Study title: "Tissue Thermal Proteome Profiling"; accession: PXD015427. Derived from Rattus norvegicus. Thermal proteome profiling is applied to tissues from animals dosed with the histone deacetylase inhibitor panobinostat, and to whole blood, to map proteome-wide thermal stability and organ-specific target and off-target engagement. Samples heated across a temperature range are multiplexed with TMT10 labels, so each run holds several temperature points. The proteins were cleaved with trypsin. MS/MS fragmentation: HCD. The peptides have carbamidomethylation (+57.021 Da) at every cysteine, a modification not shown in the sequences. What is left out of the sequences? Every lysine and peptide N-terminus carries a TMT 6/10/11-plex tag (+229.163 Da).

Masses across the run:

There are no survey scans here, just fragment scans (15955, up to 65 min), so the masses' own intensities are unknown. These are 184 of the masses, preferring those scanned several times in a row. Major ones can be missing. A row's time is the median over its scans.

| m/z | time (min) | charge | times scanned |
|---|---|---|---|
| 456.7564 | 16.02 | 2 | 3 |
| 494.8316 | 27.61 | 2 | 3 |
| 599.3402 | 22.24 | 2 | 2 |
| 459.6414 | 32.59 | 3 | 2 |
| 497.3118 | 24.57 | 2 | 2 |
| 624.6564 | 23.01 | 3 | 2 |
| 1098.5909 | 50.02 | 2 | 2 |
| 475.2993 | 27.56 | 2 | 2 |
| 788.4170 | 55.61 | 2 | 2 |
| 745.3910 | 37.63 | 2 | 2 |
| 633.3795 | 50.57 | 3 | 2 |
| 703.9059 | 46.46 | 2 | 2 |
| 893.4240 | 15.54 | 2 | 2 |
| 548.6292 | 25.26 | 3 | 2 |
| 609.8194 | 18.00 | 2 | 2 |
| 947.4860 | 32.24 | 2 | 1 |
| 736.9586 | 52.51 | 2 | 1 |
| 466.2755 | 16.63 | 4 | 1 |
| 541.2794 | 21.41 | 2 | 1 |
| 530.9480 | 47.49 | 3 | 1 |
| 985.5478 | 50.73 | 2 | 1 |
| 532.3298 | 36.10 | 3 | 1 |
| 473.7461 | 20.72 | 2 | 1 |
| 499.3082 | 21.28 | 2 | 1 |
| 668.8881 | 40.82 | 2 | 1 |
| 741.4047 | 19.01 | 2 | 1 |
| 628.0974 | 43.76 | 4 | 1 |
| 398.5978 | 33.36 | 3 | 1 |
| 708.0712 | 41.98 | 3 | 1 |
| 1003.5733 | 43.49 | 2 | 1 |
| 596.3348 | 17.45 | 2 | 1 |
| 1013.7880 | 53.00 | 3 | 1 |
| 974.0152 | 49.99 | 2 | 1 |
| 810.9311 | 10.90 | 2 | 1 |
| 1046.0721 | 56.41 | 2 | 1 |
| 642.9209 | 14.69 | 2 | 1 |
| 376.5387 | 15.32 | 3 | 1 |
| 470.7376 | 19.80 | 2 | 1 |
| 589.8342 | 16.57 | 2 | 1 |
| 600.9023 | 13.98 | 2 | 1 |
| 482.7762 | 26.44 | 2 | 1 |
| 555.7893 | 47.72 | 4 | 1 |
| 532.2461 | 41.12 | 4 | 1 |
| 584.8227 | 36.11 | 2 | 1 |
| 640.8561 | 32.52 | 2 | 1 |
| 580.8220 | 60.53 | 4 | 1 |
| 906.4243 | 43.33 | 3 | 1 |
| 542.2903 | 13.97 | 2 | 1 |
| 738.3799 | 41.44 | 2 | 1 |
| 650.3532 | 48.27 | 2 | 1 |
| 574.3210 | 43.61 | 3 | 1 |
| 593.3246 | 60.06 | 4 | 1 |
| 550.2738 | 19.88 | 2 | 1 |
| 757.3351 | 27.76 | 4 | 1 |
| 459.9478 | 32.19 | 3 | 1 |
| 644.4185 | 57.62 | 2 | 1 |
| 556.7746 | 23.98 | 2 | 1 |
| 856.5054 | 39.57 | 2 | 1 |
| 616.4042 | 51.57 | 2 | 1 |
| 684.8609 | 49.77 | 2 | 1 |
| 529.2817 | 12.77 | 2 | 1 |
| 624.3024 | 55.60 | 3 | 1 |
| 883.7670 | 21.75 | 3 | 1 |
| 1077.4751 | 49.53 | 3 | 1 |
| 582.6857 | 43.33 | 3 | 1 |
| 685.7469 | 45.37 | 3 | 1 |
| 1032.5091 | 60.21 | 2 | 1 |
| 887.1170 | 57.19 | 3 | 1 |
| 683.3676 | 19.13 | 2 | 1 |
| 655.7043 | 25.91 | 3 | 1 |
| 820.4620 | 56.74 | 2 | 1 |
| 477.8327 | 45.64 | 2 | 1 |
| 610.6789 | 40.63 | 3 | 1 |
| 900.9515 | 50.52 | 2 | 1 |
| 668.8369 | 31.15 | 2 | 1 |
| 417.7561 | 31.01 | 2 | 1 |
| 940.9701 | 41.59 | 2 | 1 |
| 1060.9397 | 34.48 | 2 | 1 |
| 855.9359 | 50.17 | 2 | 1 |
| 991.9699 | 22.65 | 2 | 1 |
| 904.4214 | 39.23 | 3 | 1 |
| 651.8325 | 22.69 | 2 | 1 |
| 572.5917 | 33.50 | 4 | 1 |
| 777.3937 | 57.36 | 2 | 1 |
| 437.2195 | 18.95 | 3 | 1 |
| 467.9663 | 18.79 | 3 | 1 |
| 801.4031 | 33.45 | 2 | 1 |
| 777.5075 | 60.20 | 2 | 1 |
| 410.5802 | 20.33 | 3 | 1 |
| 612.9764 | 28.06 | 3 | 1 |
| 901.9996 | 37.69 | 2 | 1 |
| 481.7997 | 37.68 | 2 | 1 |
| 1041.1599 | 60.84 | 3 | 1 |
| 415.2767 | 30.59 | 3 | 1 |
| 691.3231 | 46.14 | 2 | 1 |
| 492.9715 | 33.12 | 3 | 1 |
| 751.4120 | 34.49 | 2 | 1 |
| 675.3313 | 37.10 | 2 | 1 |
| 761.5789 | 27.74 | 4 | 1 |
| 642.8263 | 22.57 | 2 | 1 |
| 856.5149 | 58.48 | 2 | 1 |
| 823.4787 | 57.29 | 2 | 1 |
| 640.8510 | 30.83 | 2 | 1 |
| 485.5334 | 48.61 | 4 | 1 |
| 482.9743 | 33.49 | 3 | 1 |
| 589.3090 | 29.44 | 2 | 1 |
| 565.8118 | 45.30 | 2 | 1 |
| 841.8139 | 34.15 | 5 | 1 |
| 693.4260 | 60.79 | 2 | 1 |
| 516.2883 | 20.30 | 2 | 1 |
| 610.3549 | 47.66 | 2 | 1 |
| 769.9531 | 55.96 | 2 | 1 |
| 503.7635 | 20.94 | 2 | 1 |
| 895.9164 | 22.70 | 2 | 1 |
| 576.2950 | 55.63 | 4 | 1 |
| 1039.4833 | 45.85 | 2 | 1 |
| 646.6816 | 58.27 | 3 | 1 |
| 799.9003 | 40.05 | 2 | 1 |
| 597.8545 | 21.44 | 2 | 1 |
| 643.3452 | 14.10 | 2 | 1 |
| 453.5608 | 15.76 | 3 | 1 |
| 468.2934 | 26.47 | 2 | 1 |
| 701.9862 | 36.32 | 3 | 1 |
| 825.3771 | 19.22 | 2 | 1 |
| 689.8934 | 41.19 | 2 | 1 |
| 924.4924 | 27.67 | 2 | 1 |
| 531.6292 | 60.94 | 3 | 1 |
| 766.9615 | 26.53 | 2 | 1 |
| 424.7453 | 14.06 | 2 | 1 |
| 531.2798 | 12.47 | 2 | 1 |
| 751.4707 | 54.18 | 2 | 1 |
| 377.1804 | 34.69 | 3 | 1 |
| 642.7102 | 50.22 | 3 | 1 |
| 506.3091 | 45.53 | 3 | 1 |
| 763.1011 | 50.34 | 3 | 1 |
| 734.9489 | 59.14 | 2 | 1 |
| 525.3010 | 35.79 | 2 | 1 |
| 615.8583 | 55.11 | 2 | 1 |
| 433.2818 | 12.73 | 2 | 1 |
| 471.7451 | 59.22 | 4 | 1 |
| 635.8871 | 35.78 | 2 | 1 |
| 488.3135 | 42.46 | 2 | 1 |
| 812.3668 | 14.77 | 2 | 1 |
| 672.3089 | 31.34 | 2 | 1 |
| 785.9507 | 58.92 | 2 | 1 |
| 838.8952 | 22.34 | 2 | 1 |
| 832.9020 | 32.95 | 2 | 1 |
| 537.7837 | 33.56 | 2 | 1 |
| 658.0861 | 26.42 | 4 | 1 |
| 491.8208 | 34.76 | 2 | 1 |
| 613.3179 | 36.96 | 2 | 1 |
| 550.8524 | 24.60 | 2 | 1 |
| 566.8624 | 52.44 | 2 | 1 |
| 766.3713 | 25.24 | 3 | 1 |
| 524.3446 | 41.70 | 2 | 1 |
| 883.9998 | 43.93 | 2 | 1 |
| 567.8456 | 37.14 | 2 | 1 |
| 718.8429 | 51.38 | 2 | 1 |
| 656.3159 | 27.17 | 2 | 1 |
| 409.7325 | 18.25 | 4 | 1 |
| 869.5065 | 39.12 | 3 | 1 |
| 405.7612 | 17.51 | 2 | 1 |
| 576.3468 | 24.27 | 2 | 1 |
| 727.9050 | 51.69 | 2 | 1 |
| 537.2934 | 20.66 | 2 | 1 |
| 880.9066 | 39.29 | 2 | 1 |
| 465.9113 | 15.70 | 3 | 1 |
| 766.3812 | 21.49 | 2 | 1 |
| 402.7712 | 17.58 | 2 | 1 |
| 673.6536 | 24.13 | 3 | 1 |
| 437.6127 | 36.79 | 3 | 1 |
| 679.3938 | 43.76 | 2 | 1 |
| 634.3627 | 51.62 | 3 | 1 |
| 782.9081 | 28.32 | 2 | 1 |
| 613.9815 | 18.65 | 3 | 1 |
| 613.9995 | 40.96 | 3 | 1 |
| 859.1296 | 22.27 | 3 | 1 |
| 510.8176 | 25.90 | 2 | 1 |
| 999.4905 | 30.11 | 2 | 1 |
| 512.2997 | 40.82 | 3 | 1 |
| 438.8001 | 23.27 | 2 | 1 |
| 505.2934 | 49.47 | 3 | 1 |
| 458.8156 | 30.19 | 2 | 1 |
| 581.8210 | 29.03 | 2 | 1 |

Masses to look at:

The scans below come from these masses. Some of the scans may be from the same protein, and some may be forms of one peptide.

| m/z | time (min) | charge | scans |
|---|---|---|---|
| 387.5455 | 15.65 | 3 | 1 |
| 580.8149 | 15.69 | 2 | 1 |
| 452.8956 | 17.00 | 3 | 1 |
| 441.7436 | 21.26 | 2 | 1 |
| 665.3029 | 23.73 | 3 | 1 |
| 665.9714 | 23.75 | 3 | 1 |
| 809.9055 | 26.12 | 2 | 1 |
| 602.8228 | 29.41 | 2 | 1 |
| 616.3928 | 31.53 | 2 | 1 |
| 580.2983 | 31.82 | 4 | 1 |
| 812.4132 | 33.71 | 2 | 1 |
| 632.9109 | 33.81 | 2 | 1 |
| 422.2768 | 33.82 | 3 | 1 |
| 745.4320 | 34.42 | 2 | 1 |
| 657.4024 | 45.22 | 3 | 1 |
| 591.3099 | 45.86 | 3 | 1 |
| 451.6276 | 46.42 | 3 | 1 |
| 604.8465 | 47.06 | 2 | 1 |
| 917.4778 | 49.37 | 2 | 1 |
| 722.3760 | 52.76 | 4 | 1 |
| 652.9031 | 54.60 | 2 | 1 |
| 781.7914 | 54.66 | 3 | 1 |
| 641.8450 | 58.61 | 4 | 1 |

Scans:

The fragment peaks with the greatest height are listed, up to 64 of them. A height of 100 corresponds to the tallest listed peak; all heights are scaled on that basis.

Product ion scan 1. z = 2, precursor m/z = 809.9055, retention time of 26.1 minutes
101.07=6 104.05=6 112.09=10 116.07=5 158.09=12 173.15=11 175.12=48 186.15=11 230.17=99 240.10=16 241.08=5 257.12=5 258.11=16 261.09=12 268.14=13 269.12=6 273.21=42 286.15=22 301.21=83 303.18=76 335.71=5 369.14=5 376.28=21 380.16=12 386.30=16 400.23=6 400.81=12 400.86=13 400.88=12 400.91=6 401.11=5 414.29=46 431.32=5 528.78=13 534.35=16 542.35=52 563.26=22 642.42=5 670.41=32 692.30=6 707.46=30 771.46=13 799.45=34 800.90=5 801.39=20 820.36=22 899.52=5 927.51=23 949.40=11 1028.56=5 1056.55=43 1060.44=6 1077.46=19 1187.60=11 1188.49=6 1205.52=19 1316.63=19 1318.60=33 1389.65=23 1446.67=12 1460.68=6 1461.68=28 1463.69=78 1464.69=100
Assigned peaks: y1 +R = 175.12 | y2 +Q = 303.18 | y4 +ME = 563.26 | y5 +E = 692.30 | y6 +Q = 820.36 | y7 +E = 949.40 | y8 +Q = 1077.46 | y9 +Q = 1205.52 | y10 +L = 1318.60 | b1 +A = 301.21 | b2 +L = 414.29 | b3 +Q = 542.35 | b4 +Q = 670.41 | b5 +E = 799.45 | b6 +Q = 927.51 | b7 +E = 1056.55 | b8 +M = 1187.60 | b9 +E = 1316.63 | y1-NH3 = 158.09 | y2-NH3 = 286.15 | y8-NH3 = 1060.44 | y9-NH3 = 1188.49 | a1 = 273.21 | a2 = 386.30 | a4 = 642.42 | a5 = 771.46 | a6 = 899.52 | a7 = 1028.56 | prec-H2O^2 = 800.90 | prec-NH3^2 = 801.39 | QE-H2O internal = 240.10 | QQ internal = 257.12 | QE internal = 258.11 | EM internal = 261.09 | imm. Q = 101.07 | imm. M = 104.05 | imm. R-NH3 = 112.09 | intact tag = 230.17
Likeliest peptide: ALQQEQEMEQR
Match probability: 0.99

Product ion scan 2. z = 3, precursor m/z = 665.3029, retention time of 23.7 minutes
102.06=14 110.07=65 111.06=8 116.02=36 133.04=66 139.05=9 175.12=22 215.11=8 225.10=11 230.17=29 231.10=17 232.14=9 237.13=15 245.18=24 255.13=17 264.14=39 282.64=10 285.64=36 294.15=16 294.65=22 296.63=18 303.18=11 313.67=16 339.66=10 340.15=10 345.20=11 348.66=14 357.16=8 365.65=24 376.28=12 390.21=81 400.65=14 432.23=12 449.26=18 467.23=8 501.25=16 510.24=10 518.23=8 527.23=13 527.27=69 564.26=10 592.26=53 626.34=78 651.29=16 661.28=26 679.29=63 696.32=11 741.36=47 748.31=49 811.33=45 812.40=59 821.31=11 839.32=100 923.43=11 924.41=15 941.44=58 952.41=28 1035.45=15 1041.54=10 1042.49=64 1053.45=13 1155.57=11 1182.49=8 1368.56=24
Assigned peaks: y1 +R = 175.12 | y2 +G = 232.14 | y3 +A = 303.18 | y4 +S = 390.21 | y5 +H = 527.27 | y5^2 = 264.14 | y6 +V = 626.34 | y6^2 = 313.67 | y7 +D = 741.36 | y8 +A = 812.40 | y9 +E = 941.44 | y10 +T = 1042.49 | y11 +L = 1155.57 | b1 +D = 345.20 | b2 +S = 432.23 | b3 +C = 592.26 | b4 +S = 679.29 | b5 +C = 839.32 | b6 +L = 952.41 | b7 +T = 1053.45 | b8 +E = 1182.49 | b10 +AD = 1368.56 | y2-NH3 = 215.11 | y5-NH3 = 510.24 | y5-H2O^2 = 255.13 | y9-H2O = 923.43 | y9-NH3 = 924.41 | b4-H2O = 661.28 | b5-H2O = 821.31 | b7-H2O = 1035.45 | a3 = 564.26 | a4 = 651.29 | a5 = 811.33 | HS internal = 225.10 | TE internal = 231.10 | VH internal = 237.13 | imm. E = 102.06 | imm. H = 110.07 | imm. C(cam) = 133.04 | intact tag = 230.17
Likeliest peptide: DSCSCLTEADVHSAGR
Match probability: 0.99

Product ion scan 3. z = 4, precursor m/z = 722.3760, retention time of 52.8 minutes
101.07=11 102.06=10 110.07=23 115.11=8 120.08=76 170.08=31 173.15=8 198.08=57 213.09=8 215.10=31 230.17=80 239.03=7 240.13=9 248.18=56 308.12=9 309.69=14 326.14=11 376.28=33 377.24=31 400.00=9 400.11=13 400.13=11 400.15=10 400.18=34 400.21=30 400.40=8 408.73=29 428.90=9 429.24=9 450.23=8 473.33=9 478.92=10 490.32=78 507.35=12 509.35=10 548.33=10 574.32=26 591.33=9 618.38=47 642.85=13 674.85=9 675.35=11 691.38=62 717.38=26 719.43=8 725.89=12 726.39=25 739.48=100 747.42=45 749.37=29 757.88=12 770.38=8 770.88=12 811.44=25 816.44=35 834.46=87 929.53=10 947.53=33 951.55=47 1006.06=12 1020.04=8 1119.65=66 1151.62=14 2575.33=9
Assigned peaks: none
Likeliest peptide: not identified

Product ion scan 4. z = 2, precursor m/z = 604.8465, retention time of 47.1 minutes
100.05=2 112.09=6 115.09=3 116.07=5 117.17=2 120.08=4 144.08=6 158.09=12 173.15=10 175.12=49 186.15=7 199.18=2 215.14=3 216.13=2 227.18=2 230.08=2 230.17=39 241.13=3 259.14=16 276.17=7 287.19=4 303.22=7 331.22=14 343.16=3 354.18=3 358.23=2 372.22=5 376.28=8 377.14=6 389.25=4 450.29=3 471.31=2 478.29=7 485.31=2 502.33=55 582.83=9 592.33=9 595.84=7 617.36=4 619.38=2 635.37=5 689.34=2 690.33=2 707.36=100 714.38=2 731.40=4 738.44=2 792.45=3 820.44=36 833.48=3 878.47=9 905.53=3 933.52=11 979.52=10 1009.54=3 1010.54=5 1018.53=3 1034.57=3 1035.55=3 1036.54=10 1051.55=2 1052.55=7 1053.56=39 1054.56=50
Assigned peaks: y1 +R = 175.12 | y2 +T = 276.17 | y3 +L = 389.25 | y4 +L = 502.33 | y5 +D = 617.36 | y6 +N = 731.40 | y7 +F = 878.47 | b1 +T = 331.22 | b2 +F = 478.29 | b3 +N = 592.33 | b4 +D = 707.36 | b5 +L = 820.44 | b6 +L = 933.52 | b7 +T = 1034.57 | y1-NH3 = 158.09 | y2-NH3 = 259.14 | y3-NH3 = 372.22 | y4-NH3 = 485.31 | y6-NH3 = 714.38 | b4-H2O = 689.34 | b4-NH3 = 690.33 | a1 = 303.22 | a2 = 450.29 | a5 = 792.45 | a6 = 905.53 | prec-H2O^2 = 595.84 | LL-CO internal = 199.18 | LT internal = 215.14 | LL internal = 227.18 | ND internal = 230.08 | NDL internal = 343.16 | FND internal = 377.14 | imm. R-NH3 = 112.09 | imm. F = 120.08 | intact tag = 230.17
Likeliest peptide: TFNDLLTR
Match probability: 0.99

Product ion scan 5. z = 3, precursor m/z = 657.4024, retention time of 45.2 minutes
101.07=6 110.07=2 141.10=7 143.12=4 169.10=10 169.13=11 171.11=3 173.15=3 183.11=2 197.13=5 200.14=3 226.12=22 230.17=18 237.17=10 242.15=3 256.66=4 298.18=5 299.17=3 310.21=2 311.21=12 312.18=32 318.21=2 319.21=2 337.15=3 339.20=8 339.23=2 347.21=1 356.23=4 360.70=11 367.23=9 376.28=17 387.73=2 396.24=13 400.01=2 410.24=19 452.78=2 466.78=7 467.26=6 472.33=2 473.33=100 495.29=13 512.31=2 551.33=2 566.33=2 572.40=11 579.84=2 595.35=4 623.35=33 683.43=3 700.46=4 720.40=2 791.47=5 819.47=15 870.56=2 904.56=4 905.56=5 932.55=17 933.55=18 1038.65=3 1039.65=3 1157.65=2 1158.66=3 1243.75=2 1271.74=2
Assigned peaks: y1 +K = 376.28 | y2 +P = 473.33 | y2^2 = 237.17 | y3 +V = 572.40 | y4 +Q = 700.46 | y6 +GL = 870.56 | y8 +PA = 1038.65 | b1 +H = 367.23 | b2 +Q = 495.29 | b3 +Q = 623.35 | b3^2 = 312.18 | b4 +P = 720.40 | b4^2 = 360.70 | b5 +V = 819.47 | b5^2 = 410.24 | b6 +L = 932.55 | b6^2 = 466.78 | y4-NH3 = 683.43 | a1 = 339.23 | a3 = 595.35 | a5 = 791.47 | a6 = 904.56 | PA-CO internal = 141.10 | GL-CO internal = 143.12 | PA internal = 169.10 | PV-CO internal = 169.13 | GL internal = 171.11 | PV internal = 197.13 | QP internal = 226.12 | LQ internal = 242.15 | GLQ internal = 299.17 | PVL internal = 310.21 | LPAG internal = 339.20 | PAGLQ internal = 467.26 | PAGLQV internal = 566.33 | imm. Q = 101.07 | imm. H = 110.07 | intact tag = 230.17 | b6 isotope = 933.55 | y8 isotope = 1039.65
Likeliest peptide: HQQPVLPAGLQVPK
Match probability: 0.99

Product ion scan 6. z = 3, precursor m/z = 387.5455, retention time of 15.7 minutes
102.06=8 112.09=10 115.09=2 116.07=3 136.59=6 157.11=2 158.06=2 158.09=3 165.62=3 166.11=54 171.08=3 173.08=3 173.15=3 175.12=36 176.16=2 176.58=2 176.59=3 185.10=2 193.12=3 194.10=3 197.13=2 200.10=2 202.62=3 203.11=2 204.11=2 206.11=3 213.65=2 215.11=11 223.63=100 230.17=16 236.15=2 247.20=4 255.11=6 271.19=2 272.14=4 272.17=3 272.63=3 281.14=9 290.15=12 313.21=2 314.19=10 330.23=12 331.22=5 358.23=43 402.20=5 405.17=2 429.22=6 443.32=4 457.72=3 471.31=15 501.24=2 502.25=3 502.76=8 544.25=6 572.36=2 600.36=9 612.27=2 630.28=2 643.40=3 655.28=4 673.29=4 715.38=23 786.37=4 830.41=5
Assigned peaks: y1 +R = 175.12 | y2 +R = 331.22 | y2^2 = 166.11 | y3^2 +D = 223.63 | y4^2 +D = 281.14 | y6^2 +LE = 402.20 | b1 +Q = 358.23 | b2 +L = 471.31 | b3 +E = 600.36 | b4 +D = 715.38 | b5 +D = 830.41 | y1-H2O = 157.11 | y1-NH3 = 158.09 | y2-H2O = 313.21 | y2-NH3 = 314.19 | y3-NH3 = 429.22 | y3-NH3^2 = 215.11 | y4-NH3 = 544.25 | y4-H2O^2 = 272.14 | y4-NH3^2 = 272.63 | y5-NH3 = 673.29 | y6-NH3 = 786.37 | a1 = 330.23 | a2 = 443.32 | a3 = 572.36 | imm. E = 102.06 | imm. R-NH3 = 112.09 | intact tag = 230.17
Likeliest peptide: QLEDDRR
Match probability: 0.99

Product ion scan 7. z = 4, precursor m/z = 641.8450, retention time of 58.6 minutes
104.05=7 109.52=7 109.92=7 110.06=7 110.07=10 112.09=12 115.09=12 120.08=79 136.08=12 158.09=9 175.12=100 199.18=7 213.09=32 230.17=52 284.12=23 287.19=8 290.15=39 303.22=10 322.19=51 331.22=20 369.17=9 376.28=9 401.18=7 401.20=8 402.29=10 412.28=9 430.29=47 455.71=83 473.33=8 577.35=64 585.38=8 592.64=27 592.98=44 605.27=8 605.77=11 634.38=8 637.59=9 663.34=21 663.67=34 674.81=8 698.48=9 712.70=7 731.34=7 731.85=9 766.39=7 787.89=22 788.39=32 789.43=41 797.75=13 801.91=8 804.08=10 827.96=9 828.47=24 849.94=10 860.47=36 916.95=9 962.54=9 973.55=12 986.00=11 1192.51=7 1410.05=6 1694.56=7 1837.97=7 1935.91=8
Assigned peaks: y1 +R = 175.12 | y2 +D = 290.15 | y7^2 = 455.71 | y10^2 +PSD = 605.27 | y15^3 = 592.64 | y17^3 +PD = 663.34 | b1 +T = 331.22 | b2 +V = 430.29 | b3 +F = 577.35 | b5 +PD = 789.43 | b6 +A = 860.47 | b7 +I = 973.55 | b13^2 = 827.96 | y1-NH3 = 158.09 | y3-H2O = 401.18 | y10-NH3 = 1192.51 | y11-NH3^2 = 674.81 | y12-NH3^2 = 731.34 | y13-NH3^2 = 787.89 | y17-NH3^2 = 986.00 | b2-H2O = 412.28 | a1 = 303.22 | a2 = 402.29 | prec-NH3^4 = 637.59 | PD internal = 213.09 | PDA internal = 284.12 | imm. M = 104.05 | imm. R-NH3 = 112.09 | imm. F = 120.08 | intact tag = 230.17 | y15^3 isotope = 592.98 | y10^2 isotope = 605.77 | y17^3 isotope = 663.67 | y12-NH3^2 isotope = 731.85 | y13-NH3^2 isotope = 788.39
Likeliest peptide: TVFPDAIIIRPSDMFGREDR
Match probability: 0.99

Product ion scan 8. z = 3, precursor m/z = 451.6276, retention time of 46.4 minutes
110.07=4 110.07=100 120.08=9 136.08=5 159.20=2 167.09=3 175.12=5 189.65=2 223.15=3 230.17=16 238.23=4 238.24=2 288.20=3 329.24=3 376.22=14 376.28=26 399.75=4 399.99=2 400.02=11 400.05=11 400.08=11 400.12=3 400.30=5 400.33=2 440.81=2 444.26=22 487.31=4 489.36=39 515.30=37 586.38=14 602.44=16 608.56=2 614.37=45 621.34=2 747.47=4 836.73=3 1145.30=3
Assigned peaks: y1 +K = 376.28 | y2 +L = 489.36 | y3 +L = 602.44 | b1 +V = 329.24 | b2 +D = 444.26 | b3 +A = 515.30 | b4 +V = 614.37 | b5^2 +H = 376.22 | a3 = 487.31 | a4 = 586.38 | imm. H = 110.07 | intact tag = 230.17
Likeliest peptide: VDAVHLLK
Match probability: 0.95

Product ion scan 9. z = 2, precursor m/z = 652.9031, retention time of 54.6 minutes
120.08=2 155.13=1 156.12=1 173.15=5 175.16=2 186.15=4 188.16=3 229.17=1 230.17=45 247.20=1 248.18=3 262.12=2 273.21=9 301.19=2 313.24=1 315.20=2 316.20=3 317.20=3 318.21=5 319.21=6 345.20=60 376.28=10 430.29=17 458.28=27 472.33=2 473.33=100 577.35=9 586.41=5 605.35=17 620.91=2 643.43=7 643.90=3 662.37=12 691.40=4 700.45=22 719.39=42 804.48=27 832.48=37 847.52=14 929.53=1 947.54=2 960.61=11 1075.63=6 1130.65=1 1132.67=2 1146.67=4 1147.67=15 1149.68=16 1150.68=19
Assigned peaks: y1 +K = 376.28 | y2 +P = 473.33 | y3 +L = 586.41 | y4 +G = 643.43 | y5 +G = 700.45 | y6 +F = 847.52 | y7 +L = 960.61 | b1 +D = 345.20 | b2 +L = 458.28 | b3 +F = 605.35 | b4 +G = 662.37 | b5 +G = 719.39 | b6 +L = 832.48 | b7 +P = 929.53 | a1 = 317.20 | a2 = 430.29 | a3 = 577.35 | a5 = 691.40 | a6 = 804.48 | prec-H2O^2 = 643.90 | FGG internal = 262.12 | imm. F = 120.08 | intact tag = 230.17
Likeliest peptide: DLFGGLPK
Match probability: 0.99

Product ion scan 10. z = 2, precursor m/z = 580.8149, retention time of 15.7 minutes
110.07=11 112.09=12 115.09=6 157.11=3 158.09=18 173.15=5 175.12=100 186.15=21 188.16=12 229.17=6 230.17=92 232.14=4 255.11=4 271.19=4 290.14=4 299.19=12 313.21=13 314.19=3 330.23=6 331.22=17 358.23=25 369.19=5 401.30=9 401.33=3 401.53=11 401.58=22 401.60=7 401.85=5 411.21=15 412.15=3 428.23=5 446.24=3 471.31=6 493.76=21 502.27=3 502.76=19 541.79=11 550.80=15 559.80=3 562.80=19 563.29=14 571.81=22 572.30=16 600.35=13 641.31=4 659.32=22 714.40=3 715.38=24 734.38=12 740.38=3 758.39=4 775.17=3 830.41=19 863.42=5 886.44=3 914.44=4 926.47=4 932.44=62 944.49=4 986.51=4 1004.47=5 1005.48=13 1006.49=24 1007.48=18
The same neutral mass as scan 6, at another charge and at about the same time. Shared peaks include scan 6's b1, b2, b3, b4, b5, y1 and y2.
Assigned peaks: y1 +R = 175.12 | y2 +R = 331.22 | y3 +D = 446.24 | b1 +Q = 358.23 | b2 +L = 471.31 | b3 +E = 600.35 | b4 +D = 715.38 | b5 +D = 830.41 | b6 +R = 986.51 | b6^2 = 493.76 | y1-H2O = 157.11 | y1-NH3 = 158.09 | y2-H2O = 313.21 | y2-NH3 = 314.19 | y3-H2O = 428.23 | a1 = 330.23 | prec-H2O^2 = 571.81 | prec-NH3^2 = 572.30 | imm. R-NH3 = 112.09 | intact tag = 230.17
Likeliest peptide: QLEDDRR
Match probability: 0.95

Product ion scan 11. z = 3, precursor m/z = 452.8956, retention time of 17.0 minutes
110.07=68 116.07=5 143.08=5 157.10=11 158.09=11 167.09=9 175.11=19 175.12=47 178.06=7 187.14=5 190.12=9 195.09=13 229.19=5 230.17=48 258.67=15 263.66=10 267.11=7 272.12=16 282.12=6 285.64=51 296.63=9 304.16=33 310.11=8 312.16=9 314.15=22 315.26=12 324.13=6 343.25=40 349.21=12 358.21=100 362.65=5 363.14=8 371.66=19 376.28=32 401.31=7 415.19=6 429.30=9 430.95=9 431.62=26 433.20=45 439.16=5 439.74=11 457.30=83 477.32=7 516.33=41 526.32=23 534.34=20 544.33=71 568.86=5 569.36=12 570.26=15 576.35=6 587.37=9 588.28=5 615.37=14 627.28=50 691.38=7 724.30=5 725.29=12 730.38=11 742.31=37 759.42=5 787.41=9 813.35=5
Assigned peaks: y1 +R = 175.12 | y2 +E = 304.16 | y3 +E = 433.20 | y4 +H = 570.26 | y4^2 = 285.64 | y5 +G = 627.28 | y5^2 = 314.15 | y6 +N(+0.98) = 742.31 | y6^2 = 371.66 | y7 +A = 813.35 | b1 +L = 343.25 | b2 +N = 457.30 | b3 +S = 544.33 | b4 +A = 615.37 | b6 +N(+0.98)G = 787.41 | y1-NH3 = 158.09 | y3-H2O = 415.19 | y6-H2O = 724.30 | y6-NH3 = 725.29 | y6-H2O^2 = 362.65 | y6-NH3^2 = 363.14 | b3-H2O = 526.32 | a1 = 315.26 | a2 = 429.30 | a3 = 516.33 | a4 = 587.37 | a6 = 759.42 | GH-CO internal = 167.09 | GH internal = 195.09 | HE internal = 267.11 | N(+0.98)GH internal = 310.11 | GHE internal = 324.13 | N(+0.98)GHE internal = 439.16 | imm. H = 110.07 | intact tag = 230.17
Likeliest peptide: LNSAN(+0.98)GHEER
Match probability: 0.99

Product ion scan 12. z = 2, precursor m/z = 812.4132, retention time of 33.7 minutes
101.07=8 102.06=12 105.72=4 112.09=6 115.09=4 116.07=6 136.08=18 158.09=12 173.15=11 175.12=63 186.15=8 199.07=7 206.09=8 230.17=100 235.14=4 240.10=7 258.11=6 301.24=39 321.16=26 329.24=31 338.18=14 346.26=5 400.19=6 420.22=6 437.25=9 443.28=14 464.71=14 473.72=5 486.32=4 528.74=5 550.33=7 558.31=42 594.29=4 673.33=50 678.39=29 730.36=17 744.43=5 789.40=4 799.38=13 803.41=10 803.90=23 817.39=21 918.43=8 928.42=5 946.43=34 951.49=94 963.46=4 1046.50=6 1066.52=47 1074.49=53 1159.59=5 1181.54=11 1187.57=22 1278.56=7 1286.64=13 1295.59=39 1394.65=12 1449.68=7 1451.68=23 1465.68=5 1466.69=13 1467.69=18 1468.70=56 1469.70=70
Assigned peaks: y1 +R = 175.12 | y2 +Y = 338.18 | y3 +V = 437.25 | y4 +L = 550.33 | y5 +Q = 678.39 | y8 +GSE = 951.49 | y9 +D = 1066.52 | y10 +D = 1181.54 | y11 +N = 1295.59 | b1 +V = 329.24 | b2 +N = 443.28 | b3 +D = 558.31 | b4 +D = 673.33 | b5 +G = 730.36 | b6 +S = 817.39 | b7 +E = 946.43 | b8 +Q = 1074.49 | b9 +L = 1187.57 | b10 +V = 1286.64 | y1-NH3 = 158.09 | y2-NH3 = 321.16 | y3-NH3 = 420.22 | y11-NH3 = 1278.56 | b6-H2O = 799.38 | b7-H2O = 928.42 | a1 = 301.24 | a6 = 789.40 | a7 = 918.43 | a8 = 1046.50 | prec-H2O^2 = 803.41 | prec-NH3^2 = 803.90 | EQ-H2O internal = 240.10 | EQ internal = 258.11 | imm. Q = 101.07 | imm. E = 102.06 | imm. R-NH3 = 112.09 | imm. Y = 136.08 | intact tag = 230.17
Likeliest peptide: VNDDGSEQLVYR
Match probability: 0.99

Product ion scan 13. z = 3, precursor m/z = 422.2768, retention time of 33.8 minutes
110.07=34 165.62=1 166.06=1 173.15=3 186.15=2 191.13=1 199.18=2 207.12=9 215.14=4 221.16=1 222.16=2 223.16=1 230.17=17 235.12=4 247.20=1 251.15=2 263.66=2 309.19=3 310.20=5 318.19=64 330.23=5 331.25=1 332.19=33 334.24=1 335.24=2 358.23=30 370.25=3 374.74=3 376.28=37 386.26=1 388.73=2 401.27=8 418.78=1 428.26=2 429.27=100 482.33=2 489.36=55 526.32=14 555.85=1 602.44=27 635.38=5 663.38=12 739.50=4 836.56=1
Assigned peaks: y1 +K = 376.28 | y2 +L = 489.36 | y3 +L = 602.44 | y4 +H = 739.50 | y4^2 = 370.25 | y5 +P = 836.56 | y5^2 = 418.78 | b1 +Q = 358.23 | b2 +A = 429.27 | b3 +P = 526.32 | b4 +H = 663.38 | b4^2 = 332.19 | b5^2 +L = 388.73 | a1 = 330.23 | a2 = 401.27 | a4 = 635.38 | PH-CO internal = 207.12 | HL-CO internal = 223.16 | PH internal = 235.12 | HL internal = 251.15 | imm. H = 110.07 | intact tag = 230.17
Likeliest peptide: QAPHLLK
Match probability: 0.99

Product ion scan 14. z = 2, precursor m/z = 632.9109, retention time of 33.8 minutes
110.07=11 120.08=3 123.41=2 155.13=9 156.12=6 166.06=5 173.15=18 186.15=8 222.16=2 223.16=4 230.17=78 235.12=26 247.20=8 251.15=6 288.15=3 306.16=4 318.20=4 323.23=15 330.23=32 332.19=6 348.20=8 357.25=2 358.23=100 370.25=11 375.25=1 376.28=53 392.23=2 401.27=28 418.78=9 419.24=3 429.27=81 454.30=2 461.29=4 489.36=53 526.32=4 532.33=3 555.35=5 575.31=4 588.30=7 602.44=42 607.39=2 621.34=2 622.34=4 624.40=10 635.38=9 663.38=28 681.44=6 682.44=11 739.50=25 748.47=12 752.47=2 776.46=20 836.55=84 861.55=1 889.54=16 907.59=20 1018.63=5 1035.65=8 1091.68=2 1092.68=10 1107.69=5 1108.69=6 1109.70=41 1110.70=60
The same neutral mass as scan 13, in a different charge state and at about the same time. Shared peaks include that scan's b4^2, y1, y2, y3, y4, y4^2, y5 and y5^2.
Assigned peaks: y1 +K = 376.28 | y2 +L = 489.36 | y3 +L = 602.44 | y4 +H = 739.50 | y4^2 = 370.25 | y5 +P = 836.55 | y5^2 = 418.78 | y6 +A = 907.59 | y6^2 = 454.30 | b1 +Q = 358.23 | b2 +A = 429.27 | b3 +P = 526.32 | b4 +H = 663.38 | b4^2 = 332.19 | b5 +L = 776.46 | b6 +L = 889.54 | a1 = 330.23 | a2 = 401.27 | a4 = 635.38 | a5 = 748.47 | a6 = 861.55 | prec-NH3^2 = 624.40 | HL-CO internal = 223.16 | PH internal = 235.12 | HL internal = 251.15 | APH internal = 306.16 | PHL internal = 348.20 | APHL internal = 419.24 | PHLL internal = 461.29 | imm. H = 110.07 | intact tag = 230.17
Likeliest peptide: QAPHLLK
Match probability: 0.99

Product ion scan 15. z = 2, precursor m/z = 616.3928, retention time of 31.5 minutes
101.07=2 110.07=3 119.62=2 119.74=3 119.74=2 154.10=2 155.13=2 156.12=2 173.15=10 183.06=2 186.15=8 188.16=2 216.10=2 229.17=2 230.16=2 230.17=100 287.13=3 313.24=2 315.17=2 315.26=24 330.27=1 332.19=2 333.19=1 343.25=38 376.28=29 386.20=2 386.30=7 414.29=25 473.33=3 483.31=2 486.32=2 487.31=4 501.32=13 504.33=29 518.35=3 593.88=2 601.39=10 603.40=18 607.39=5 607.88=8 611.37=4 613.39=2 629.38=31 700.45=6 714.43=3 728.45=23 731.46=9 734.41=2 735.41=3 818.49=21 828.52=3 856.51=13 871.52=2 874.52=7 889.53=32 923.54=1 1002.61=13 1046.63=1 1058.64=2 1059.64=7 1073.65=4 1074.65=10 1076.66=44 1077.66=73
Assigned peaks: y1 +K = 376.28 | y2 +Q = 504.33 | y3 +V = 603.40 | y4 +Q = 731.46 | y5 +S = 818.49 | y6 +A = 889.53 | b1 +L = 343.25 | b2 +A = 414.29 | b3 +S = 501.32 | b4 +Q = 629.38 | b5 +V = 728.45 | b6 +Q = 856.51 | y2-H2O = 486.32 | y2-NH3 = 487.31 | y4-NH3 = 714.43 | y6-H2O = 871.52 | b3-H2O = 483.31 | b4-H2O = 611.37 | a1 = 315.26 | a2 = 386.30 | a3 = 473.33 | a4 = 601.39 | a5 = 700.45 | a6 = 828.52 | prec-H2O^2 = 607.39 | prec-NH3^2 = 607.88 | SQ internal = 216.10 | ASQ internal = 287.13 | SQV internal = 315.17 | ASQV internal = 386.20 | imm. Q = 101.07 | intact tag = 230.17
Likeliest peptide: LASQVQK
Match probability: 0.99

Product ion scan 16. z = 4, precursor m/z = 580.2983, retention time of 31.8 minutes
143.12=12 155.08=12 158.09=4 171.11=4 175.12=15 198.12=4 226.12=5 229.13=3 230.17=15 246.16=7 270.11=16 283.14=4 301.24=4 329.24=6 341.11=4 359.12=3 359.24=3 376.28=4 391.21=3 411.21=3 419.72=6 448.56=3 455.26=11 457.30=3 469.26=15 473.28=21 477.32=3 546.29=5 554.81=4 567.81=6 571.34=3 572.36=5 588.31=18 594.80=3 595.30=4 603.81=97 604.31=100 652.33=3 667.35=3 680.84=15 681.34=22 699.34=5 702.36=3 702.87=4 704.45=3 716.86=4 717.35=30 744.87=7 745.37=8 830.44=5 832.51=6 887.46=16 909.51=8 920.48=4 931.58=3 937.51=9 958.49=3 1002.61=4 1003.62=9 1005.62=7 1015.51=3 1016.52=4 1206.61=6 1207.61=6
Assigned peaks: y1 +R = 175.12 | y2 +A = 246.16 | y3 +L = 359.24 | y4 +N = 473.28 | y5 +D = 588.31 | y6 +E = 717.35 | y7 +L = 830.44 | y8 +G = 887.46 | y9 +A = 958.49 | y10 +G = 1015.51 | b4^2 = 391.21 | b5^2 +G = 419.72 | b6 +V = 937.51 | b6^2 = 469.26 | b8^2 +PG = 546.29 | b9 +D = 1206.61 | b9^2 = 603.81 | b10^2 +P = 652.33 | b11^2 +G = 680.84 | b13^2 +AG = 744.87 | y1-NH3 = 158.09 | y2-NH3 = 229.13 | y6-H2O = 699.34 | b5-NH3^2 = 411.21 | b6-NH3 = 920.48 | b9-H2O^2 = 594.80 | a6 = 909.51 | GL-CO internal = 143.12 | PG internal = 155.08 | GL internal = 171.11 | PGA internal = 226.12 | PGD internal = 270.11 | PGAG internal = 283.14 | EDN-H2O internal = 341.11 | EDN internal = 359.12 | intact tag = 230.17 | b9-H2O^2 isotope = 595.30 | b9^2 isotope = 604.31 | b11^2 isotope = 681.34 | b13^2 isotope = 745.37 | y10 isotope = 1016.52 | b9 isotope = 1207.61
Likeliest peptide: HREEGVPGDPGAGLEDNLAR
Match probability: 0.99

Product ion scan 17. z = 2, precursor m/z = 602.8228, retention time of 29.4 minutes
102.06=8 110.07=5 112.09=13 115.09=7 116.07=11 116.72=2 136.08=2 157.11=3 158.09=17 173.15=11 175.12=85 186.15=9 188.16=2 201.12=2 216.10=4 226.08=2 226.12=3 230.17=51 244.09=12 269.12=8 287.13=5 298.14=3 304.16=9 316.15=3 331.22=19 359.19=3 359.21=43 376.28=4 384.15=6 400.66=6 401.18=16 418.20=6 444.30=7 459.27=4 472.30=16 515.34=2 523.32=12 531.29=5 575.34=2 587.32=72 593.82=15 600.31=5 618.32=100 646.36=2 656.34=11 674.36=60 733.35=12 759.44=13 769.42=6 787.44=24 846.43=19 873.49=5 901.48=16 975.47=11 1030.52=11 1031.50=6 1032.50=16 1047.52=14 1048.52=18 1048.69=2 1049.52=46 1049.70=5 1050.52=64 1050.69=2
Assigned peaks: y1 +R = 175.12 | y2 +E = 304.16 | y3 +N = 418.20 | y4 +L = 531.29 | y5 +S = 618.32 | y6 +D = 733.35 | y7 +I = 846.43 | b1 +E = 359.21 | b2 +I = 472.30 | b3 +D = 587.32 | b4 +S = 674.36 | b5 +L = 787.44 | b6 +N = 901.48 | b7 +E = 1030.52 | y1-H2O = 157.11 | y1-NH3 = 158.09 | y2-NH3 = 287.13 | y3-NH3 = 401.18 | y5-H2O = 600.31 | b4-H2O = 656.34 | b5-H2O = 769.42 | a1 = 331.22 | a2 = 444.30 | a4 = 646.36 | a5 = 759.44 | a6 = 873.49 | prec-H2O^2 = 593.82 | SL internal = 201.12 | NE-CO internal = 216.10 | NE-H2O internal = 226.08 | NE internal = 244.09 | IDS-H2O internal = 298.14 | IDS internal = 316.15 | imm. E = 102.06 | imm. R-NH3 = 112.09 | intact tag = 230.17
Likeliest peptide: EIDSLNER
Match probability: 0.99

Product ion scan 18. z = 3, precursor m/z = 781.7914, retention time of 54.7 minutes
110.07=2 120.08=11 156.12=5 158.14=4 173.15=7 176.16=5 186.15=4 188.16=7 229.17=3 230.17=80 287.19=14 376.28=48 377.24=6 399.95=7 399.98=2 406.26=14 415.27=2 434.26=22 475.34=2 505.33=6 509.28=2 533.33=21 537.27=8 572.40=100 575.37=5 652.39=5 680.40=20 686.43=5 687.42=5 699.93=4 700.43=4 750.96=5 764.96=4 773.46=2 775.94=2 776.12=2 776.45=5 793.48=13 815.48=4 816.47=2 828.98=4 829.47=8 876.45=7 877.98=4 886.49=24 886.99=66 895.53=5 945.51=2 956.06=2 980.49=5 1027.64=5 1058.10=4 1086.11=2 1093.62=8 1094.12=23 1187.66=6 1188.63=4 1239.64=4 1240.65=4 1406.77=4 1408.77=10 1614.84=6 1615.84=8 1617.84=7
Assigned peaks: y1 +K = 376.28 | y2 +V = 475.34 | y3 +P = 572.40 | y4 +D = 687.42 | y5 +E = 816.47 | y6 +E = 945.51 | y9^2 +TFK = 775.94 | b1 +G = 287.19 | b2 +F = 434.26 | b3 +V = 533.33 | b4 +F = 680.40 | b5 +I = 793.48 | b8^2 +TFK = 699.93 | b10^2 +EE = 828.98 | b11^2 +D = 886.49 | a2 = 406.26 | a3 = 505.33 | prec-NH3^3 = 776.12 | FITF internal = 509.28 | imm. F = 120.08 | intact tag = 230.17 | b8^2 isotope = 700.43 | b10^2 isotope = 829.47
Likeliest peptide: GFVFITFKEEDPVK
Match probability: 0.99

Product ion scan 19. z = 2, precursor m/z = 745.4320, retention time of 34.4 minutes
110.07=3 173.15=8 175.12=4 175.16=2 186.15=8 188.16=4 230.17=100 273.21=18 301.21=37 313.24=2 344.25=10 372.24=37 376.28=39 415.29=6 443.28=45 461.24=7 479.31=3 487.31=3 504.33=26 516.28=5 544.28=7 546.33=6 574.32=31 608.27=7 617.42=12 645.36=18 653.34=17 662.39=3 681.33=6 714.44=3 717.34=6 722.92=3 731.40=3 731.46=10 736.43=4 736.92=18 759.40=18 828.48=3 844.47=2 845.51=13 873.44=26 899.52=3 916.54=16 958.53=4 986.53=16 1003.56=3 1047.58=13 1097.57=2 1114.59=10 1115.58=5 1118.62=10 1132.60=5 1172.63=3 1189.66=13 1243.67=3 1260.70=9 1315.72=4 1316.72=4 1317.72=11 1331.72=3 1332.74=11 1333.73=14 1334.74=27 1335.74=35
Assigned peaks: y1 +K = 376.28 | y2 +Q = 504.33 | y3 +L = 617.42 | y4 +N = 731.46 | y5 +N = 845.51 | y6 +A = 916.54 | y7 +M = 1047.58 | y8 +A = 1118.62 | y9 +A = 1189.66 | b1 +A = 301.21 | b2 +A = 372.24 | b3 +A = 443.28 | b4 +M = 574.32 | b5 +A = 645.36 | b6 +N = 759.40 | b7 +N = 873.44 | b8 +L = 986.53 | b9 +Q = 1114.59 | y2-NH3 = 487.31 | y4-NH3 = 714.44 | y5-NH3 = 828.48 | y6-NH3 = 899.52 | y9-NH3 = 1172.63 | b9-NH3 = 1097.57 | a1 = 273.21 | a2 = 344.25 | a3 = 415.29 | a4 = 546.33 | a6 = 731.40 | a8 = 958.53 | prec-H2O^2 = 736.43 | prec-NH3^2 = 736.92 | intact tag = 230.17
Likeliest peptide: AAAMANNLQK
Match probability: 0.99

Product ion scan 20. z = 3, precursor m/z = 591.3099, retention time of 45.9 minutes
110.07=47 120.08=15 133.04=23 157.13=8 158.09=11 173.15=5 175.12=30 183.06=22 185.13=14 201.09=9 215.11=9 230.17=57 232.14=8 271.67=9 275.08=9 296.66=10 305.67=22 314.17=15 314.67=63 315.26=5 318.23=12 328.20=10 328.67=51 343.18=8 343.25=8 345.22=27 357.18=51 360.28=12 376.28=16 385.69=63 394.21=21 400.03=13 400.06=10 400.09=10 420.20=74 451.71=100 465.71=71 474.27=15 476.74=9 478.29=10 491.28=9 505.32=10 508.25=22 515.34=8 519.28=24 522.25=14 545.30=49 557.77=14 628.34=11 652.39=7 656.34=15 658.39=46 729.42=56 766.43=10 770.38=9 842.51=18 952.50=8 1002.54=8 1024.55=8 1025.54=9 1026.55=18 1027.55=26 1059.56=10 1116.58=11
Assigned peaks: y1 +R = 175.12 | y2 +G = 232.14 | y3 +L = 345.22 | y4 +E = 474.27 | y5 +A = 545.30 | y6 +L = 658.39 | y7 +A = 729.42 | y8 +L = 842.51 | y9 +C = 1002.54 | y10 +G = 1059.56 | y11 +G = 1116.58 | b2 +AW(+31.99) = 519.28 | b3 +H = 656.34 | b3^2 = 328.67 | b4^2 +G = 357.18 | b5 +G = 770.38 | b5^2 = 385.69 | b6^2 +C = 465.71 | b7^2 +L = 522.25 | b8^2 +A = 557.77 | y1-NH3 = 158.09 | y2-NH3 = 215.11 | y3-NH3 = 328.20 | a2 = 491.28 | a3 = 628.34 | LA-CO internal = 157.13 | LA internal = 185.13 | AE internal = 201.09 | GGC internal = 275.08 | LAE internal = 314.17 | imm. H = 110.07 | imm. C(cam) = 133.04 | intact tag = 230.17
Likeliest peptide: AW(+31.99)HGGCLALAELGR
Match probability: 0.90

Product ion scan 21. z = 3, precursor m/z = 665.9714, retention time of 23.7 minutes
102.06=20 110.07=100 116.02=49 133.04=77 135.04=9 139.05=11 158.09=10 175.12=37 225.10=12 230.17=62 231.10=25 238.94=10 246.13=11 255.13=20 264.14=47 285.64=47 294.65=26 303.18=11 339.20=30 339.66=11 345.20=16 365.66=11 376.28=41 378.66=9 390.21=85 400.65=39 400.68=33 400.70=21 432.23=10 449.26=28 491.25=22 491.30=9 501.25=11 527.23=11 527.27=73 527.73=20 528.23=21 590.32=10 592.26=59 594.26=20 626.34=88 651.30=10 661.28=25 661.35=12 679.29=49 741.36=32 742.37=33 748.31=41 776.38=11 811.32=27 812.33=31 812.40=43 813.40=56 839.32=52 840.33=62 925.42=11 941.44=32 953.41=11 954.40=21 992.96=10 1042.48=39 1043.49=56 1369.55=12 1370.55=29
Assigned peaks: y1 +R = 175.12 | y3 +AG = 303.18 | y4 +S = 390.21 | y5 +H = 527.27 | y5^2 = 264.14 | y6 +V = 626.34 | y7 +D = 741.36 | y8 +A = 812.40 | y9 +E = 941.44 | y10 +T = 1042.48 | b1 +D = 345.20 | b2 +S = 432.23 | b3 +C = 592.26 | b4 +S = 679.29 | b5 +C = 839.32 | y1-NH3 = 158.09 | y5-H2O^2 = 255.13 | b4-H2O = 661.28 | a4 = 651.30 | a5 = 811.32 | HS internal = 225.10 | TE internal = 231.10 | imm. E = 102.06 | imm. H = 110.07 | imm. C(cam) = 133.04 | intact tag = 230.17 | y7 isotope = 742.37 | a5 isotope = 812.33 | y8 isotope = 813.40 | b5 isotope = 840.33 | y10 isotope = 1043.49
Likeliest peptide: DSCSCLTEADVHSAGR with an M+2 precursor
Match probability: 0.99

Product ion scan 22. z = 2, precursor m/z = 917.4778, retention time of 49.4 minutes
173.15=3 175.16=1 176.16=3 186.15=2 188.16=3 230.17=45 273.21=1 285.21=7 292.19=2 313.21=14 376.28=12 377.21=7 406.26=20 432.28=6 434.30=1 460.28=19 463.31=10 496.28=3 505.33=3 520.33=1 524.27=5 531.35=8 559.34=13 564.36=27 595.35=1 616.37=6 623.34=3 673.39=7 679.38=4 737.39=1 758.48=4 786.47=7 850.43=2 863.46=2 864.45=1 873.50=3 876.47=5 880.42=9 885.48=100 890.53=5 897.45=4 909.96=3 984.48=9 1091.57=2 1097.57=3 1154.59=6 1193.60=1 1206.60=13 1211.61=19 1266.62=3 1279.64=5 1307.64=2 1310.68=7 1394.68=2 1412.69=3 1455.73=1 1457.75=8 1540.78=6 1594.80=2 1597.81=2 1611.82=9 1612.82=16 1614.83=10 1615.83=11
Assigned peaks: y1 +K = 376.28 | y2 +S = 463.31 | y3 +T = 564.36 | y4 +D = 679.38 | y5 +W(+31.99) = 897.45 | y6 +S = 984.48 | y7 +L = 1097.57 | y8 +G = 1154.59 | y9 +G = 1211.61 | y10 +V = 1310.68 | y11 +F = 1457.75 | b1 +M(+15.99) = 377.21 | b2 +F = 524.27 | b3 +V = 623.34 | b5 +GG = 737.39 | y5-NH3 = 880.42 | y9-H2O = 1193.60 | b2-CH4SO = 460.28 | b3-CH4SO = 559.34 | b4-CH4SO = 616.37 | b5-CH4SO = 673.39 | b6-CH4SO = 786.47 | b7-CH4SO = 873.50 | b8-CH4SO = 1091.57 | b9-CH4SO = 1206.60 | b10-CH4SO = 1307.64 | b11-CH4SO = 1394.68 | a2 = 496.28 | a3 = 595.35 | prec-CH4SO^2 = 885.48 | intact tag = 230.17
Likeliest peptide: M(+15.99)FVGGLSW(+31.99)DTSK
Match probability: 0.90

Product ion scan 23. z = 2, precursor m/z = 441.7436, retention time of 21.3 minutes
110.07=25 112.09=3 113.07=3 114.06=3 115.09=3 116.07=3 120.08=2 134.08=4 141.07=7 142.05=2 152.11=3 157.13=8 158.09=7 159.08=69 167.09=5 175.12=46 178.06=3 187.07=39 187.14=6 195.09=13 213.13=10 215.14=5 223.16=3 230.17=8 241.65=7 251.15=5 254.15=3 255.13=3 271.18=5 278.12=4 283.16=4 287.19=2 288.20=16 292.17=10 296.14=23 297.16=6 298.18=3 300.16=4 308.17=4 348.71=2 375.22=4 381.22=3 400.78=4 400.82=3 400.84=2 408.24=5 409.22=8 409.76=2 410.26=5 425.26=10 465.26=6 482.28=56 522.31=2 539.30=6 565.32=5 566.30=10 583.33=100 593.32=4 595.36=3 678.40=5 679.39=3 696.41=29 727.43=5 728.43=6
Assigned peaks: none
Likeliest peptide: no confident match

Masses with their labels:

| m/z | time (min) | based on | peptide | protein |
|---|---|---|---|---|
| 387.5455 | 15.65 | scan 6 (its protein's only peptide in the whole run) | QLEDDRR | Palm (rests on one peptide) |
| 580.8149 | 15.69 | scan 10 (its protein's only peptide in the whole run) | QLEDDRR | Palm (rests on one peptide) |
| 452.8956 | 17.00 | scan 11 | LNSAN(+0.98)GHEER | Rbm39 |
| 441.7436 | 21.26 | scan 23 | unknown | - |
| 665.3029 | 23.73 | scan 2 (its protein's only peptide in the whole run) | DSCSCLTEADVHSAGR | Axl (rests on one peptide) |
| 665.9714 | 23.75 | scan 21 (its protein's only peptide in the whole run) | DSCSCLTEADVHSAGR with an M+2 precursor | Axl (rests on one peptide) |
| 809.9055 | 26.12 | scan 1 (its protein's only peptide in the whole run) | ALQQEQEMEQR | Gatad2a (rests on one peptide) |
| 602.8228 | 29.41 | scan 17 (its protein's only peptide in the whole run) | EIDSLNER | Wdr37 (rests on one peptide) |
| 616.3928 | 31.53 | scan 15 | LASQVQK | Exosc10 |
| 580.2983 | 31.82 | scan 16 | HREEGVPGDPGAGLEDNLAR | Man1a1 |
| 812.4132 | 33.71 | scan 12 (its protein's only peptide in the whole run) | VNDDGSEQLVYR | Cpne7 (rests on one peptide) |
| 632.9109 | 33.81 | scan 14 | QAPHLLK | Hpgds |
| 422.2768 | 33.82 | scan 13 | QAPHLLK | Hpgds |
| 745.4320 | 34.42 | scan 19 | AAAMANNLQK | Rbm39 |
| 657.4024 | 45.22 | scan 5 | HQQPVLPAGLQVPK | Exosc10 |
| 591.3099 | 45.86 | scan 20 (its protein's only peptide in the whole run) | AW(+31.99)HGGCLALAELGR | Tbcd (rests on one peptide) |
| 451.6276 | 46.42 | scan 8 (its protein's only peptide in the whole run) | VDAVHLLK | Rbm12 (rests on one peptide) |
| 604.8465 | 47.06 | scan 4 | TFNDLLTR | Hpgds |
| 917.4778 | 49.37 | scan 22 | M(+15.99)FVGGLSW(+31.99)DTSK | Hnrnpab |
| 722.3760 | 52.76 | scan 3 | unknown | - |
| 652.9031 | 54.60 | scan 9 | DLFGGLPK | Man1a1 |
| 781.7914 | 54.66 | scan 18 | GFVFITFKEEDPVK | Hnrnpab |
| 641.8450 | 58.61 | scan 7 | TVFPDAIIIRPSDMFGREDR | Ndufa9 |

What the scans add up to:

- Scans 4, 13 and 14: 2 peptides of Hematopoietic prostaglandin D synthase (Hpgds, O35543). These scans cover residues 115-129 of its 199 residues.
- Scans 5 and 15: 2 peptides of Exosome complex component 10 (Exosc10, D4A1X2). These scans cover residues 137-150 and 726-732 of its 885 residues.
- Scans 9 and 16: 2 peptides of alpha-1,2-Mannosidase (Man1a1, A0A0G2JW29). These scans cover residues 198-217 and 260-267 of its 747 residues.
- Scans 11 and 19: 2 peptides of RNA-binding protein 39 (Rbm39, Q5BJP4). These scans cover residues 22-31 and 235-244 of its 524 residues.
- Scans 18 and 22: 2 peptides of Heterogeneous nuclear ribonucleoprotein A/B (Hnrnpab, A6HE59). These scans cover residues 77-88 and 201-214 of its 332 residues.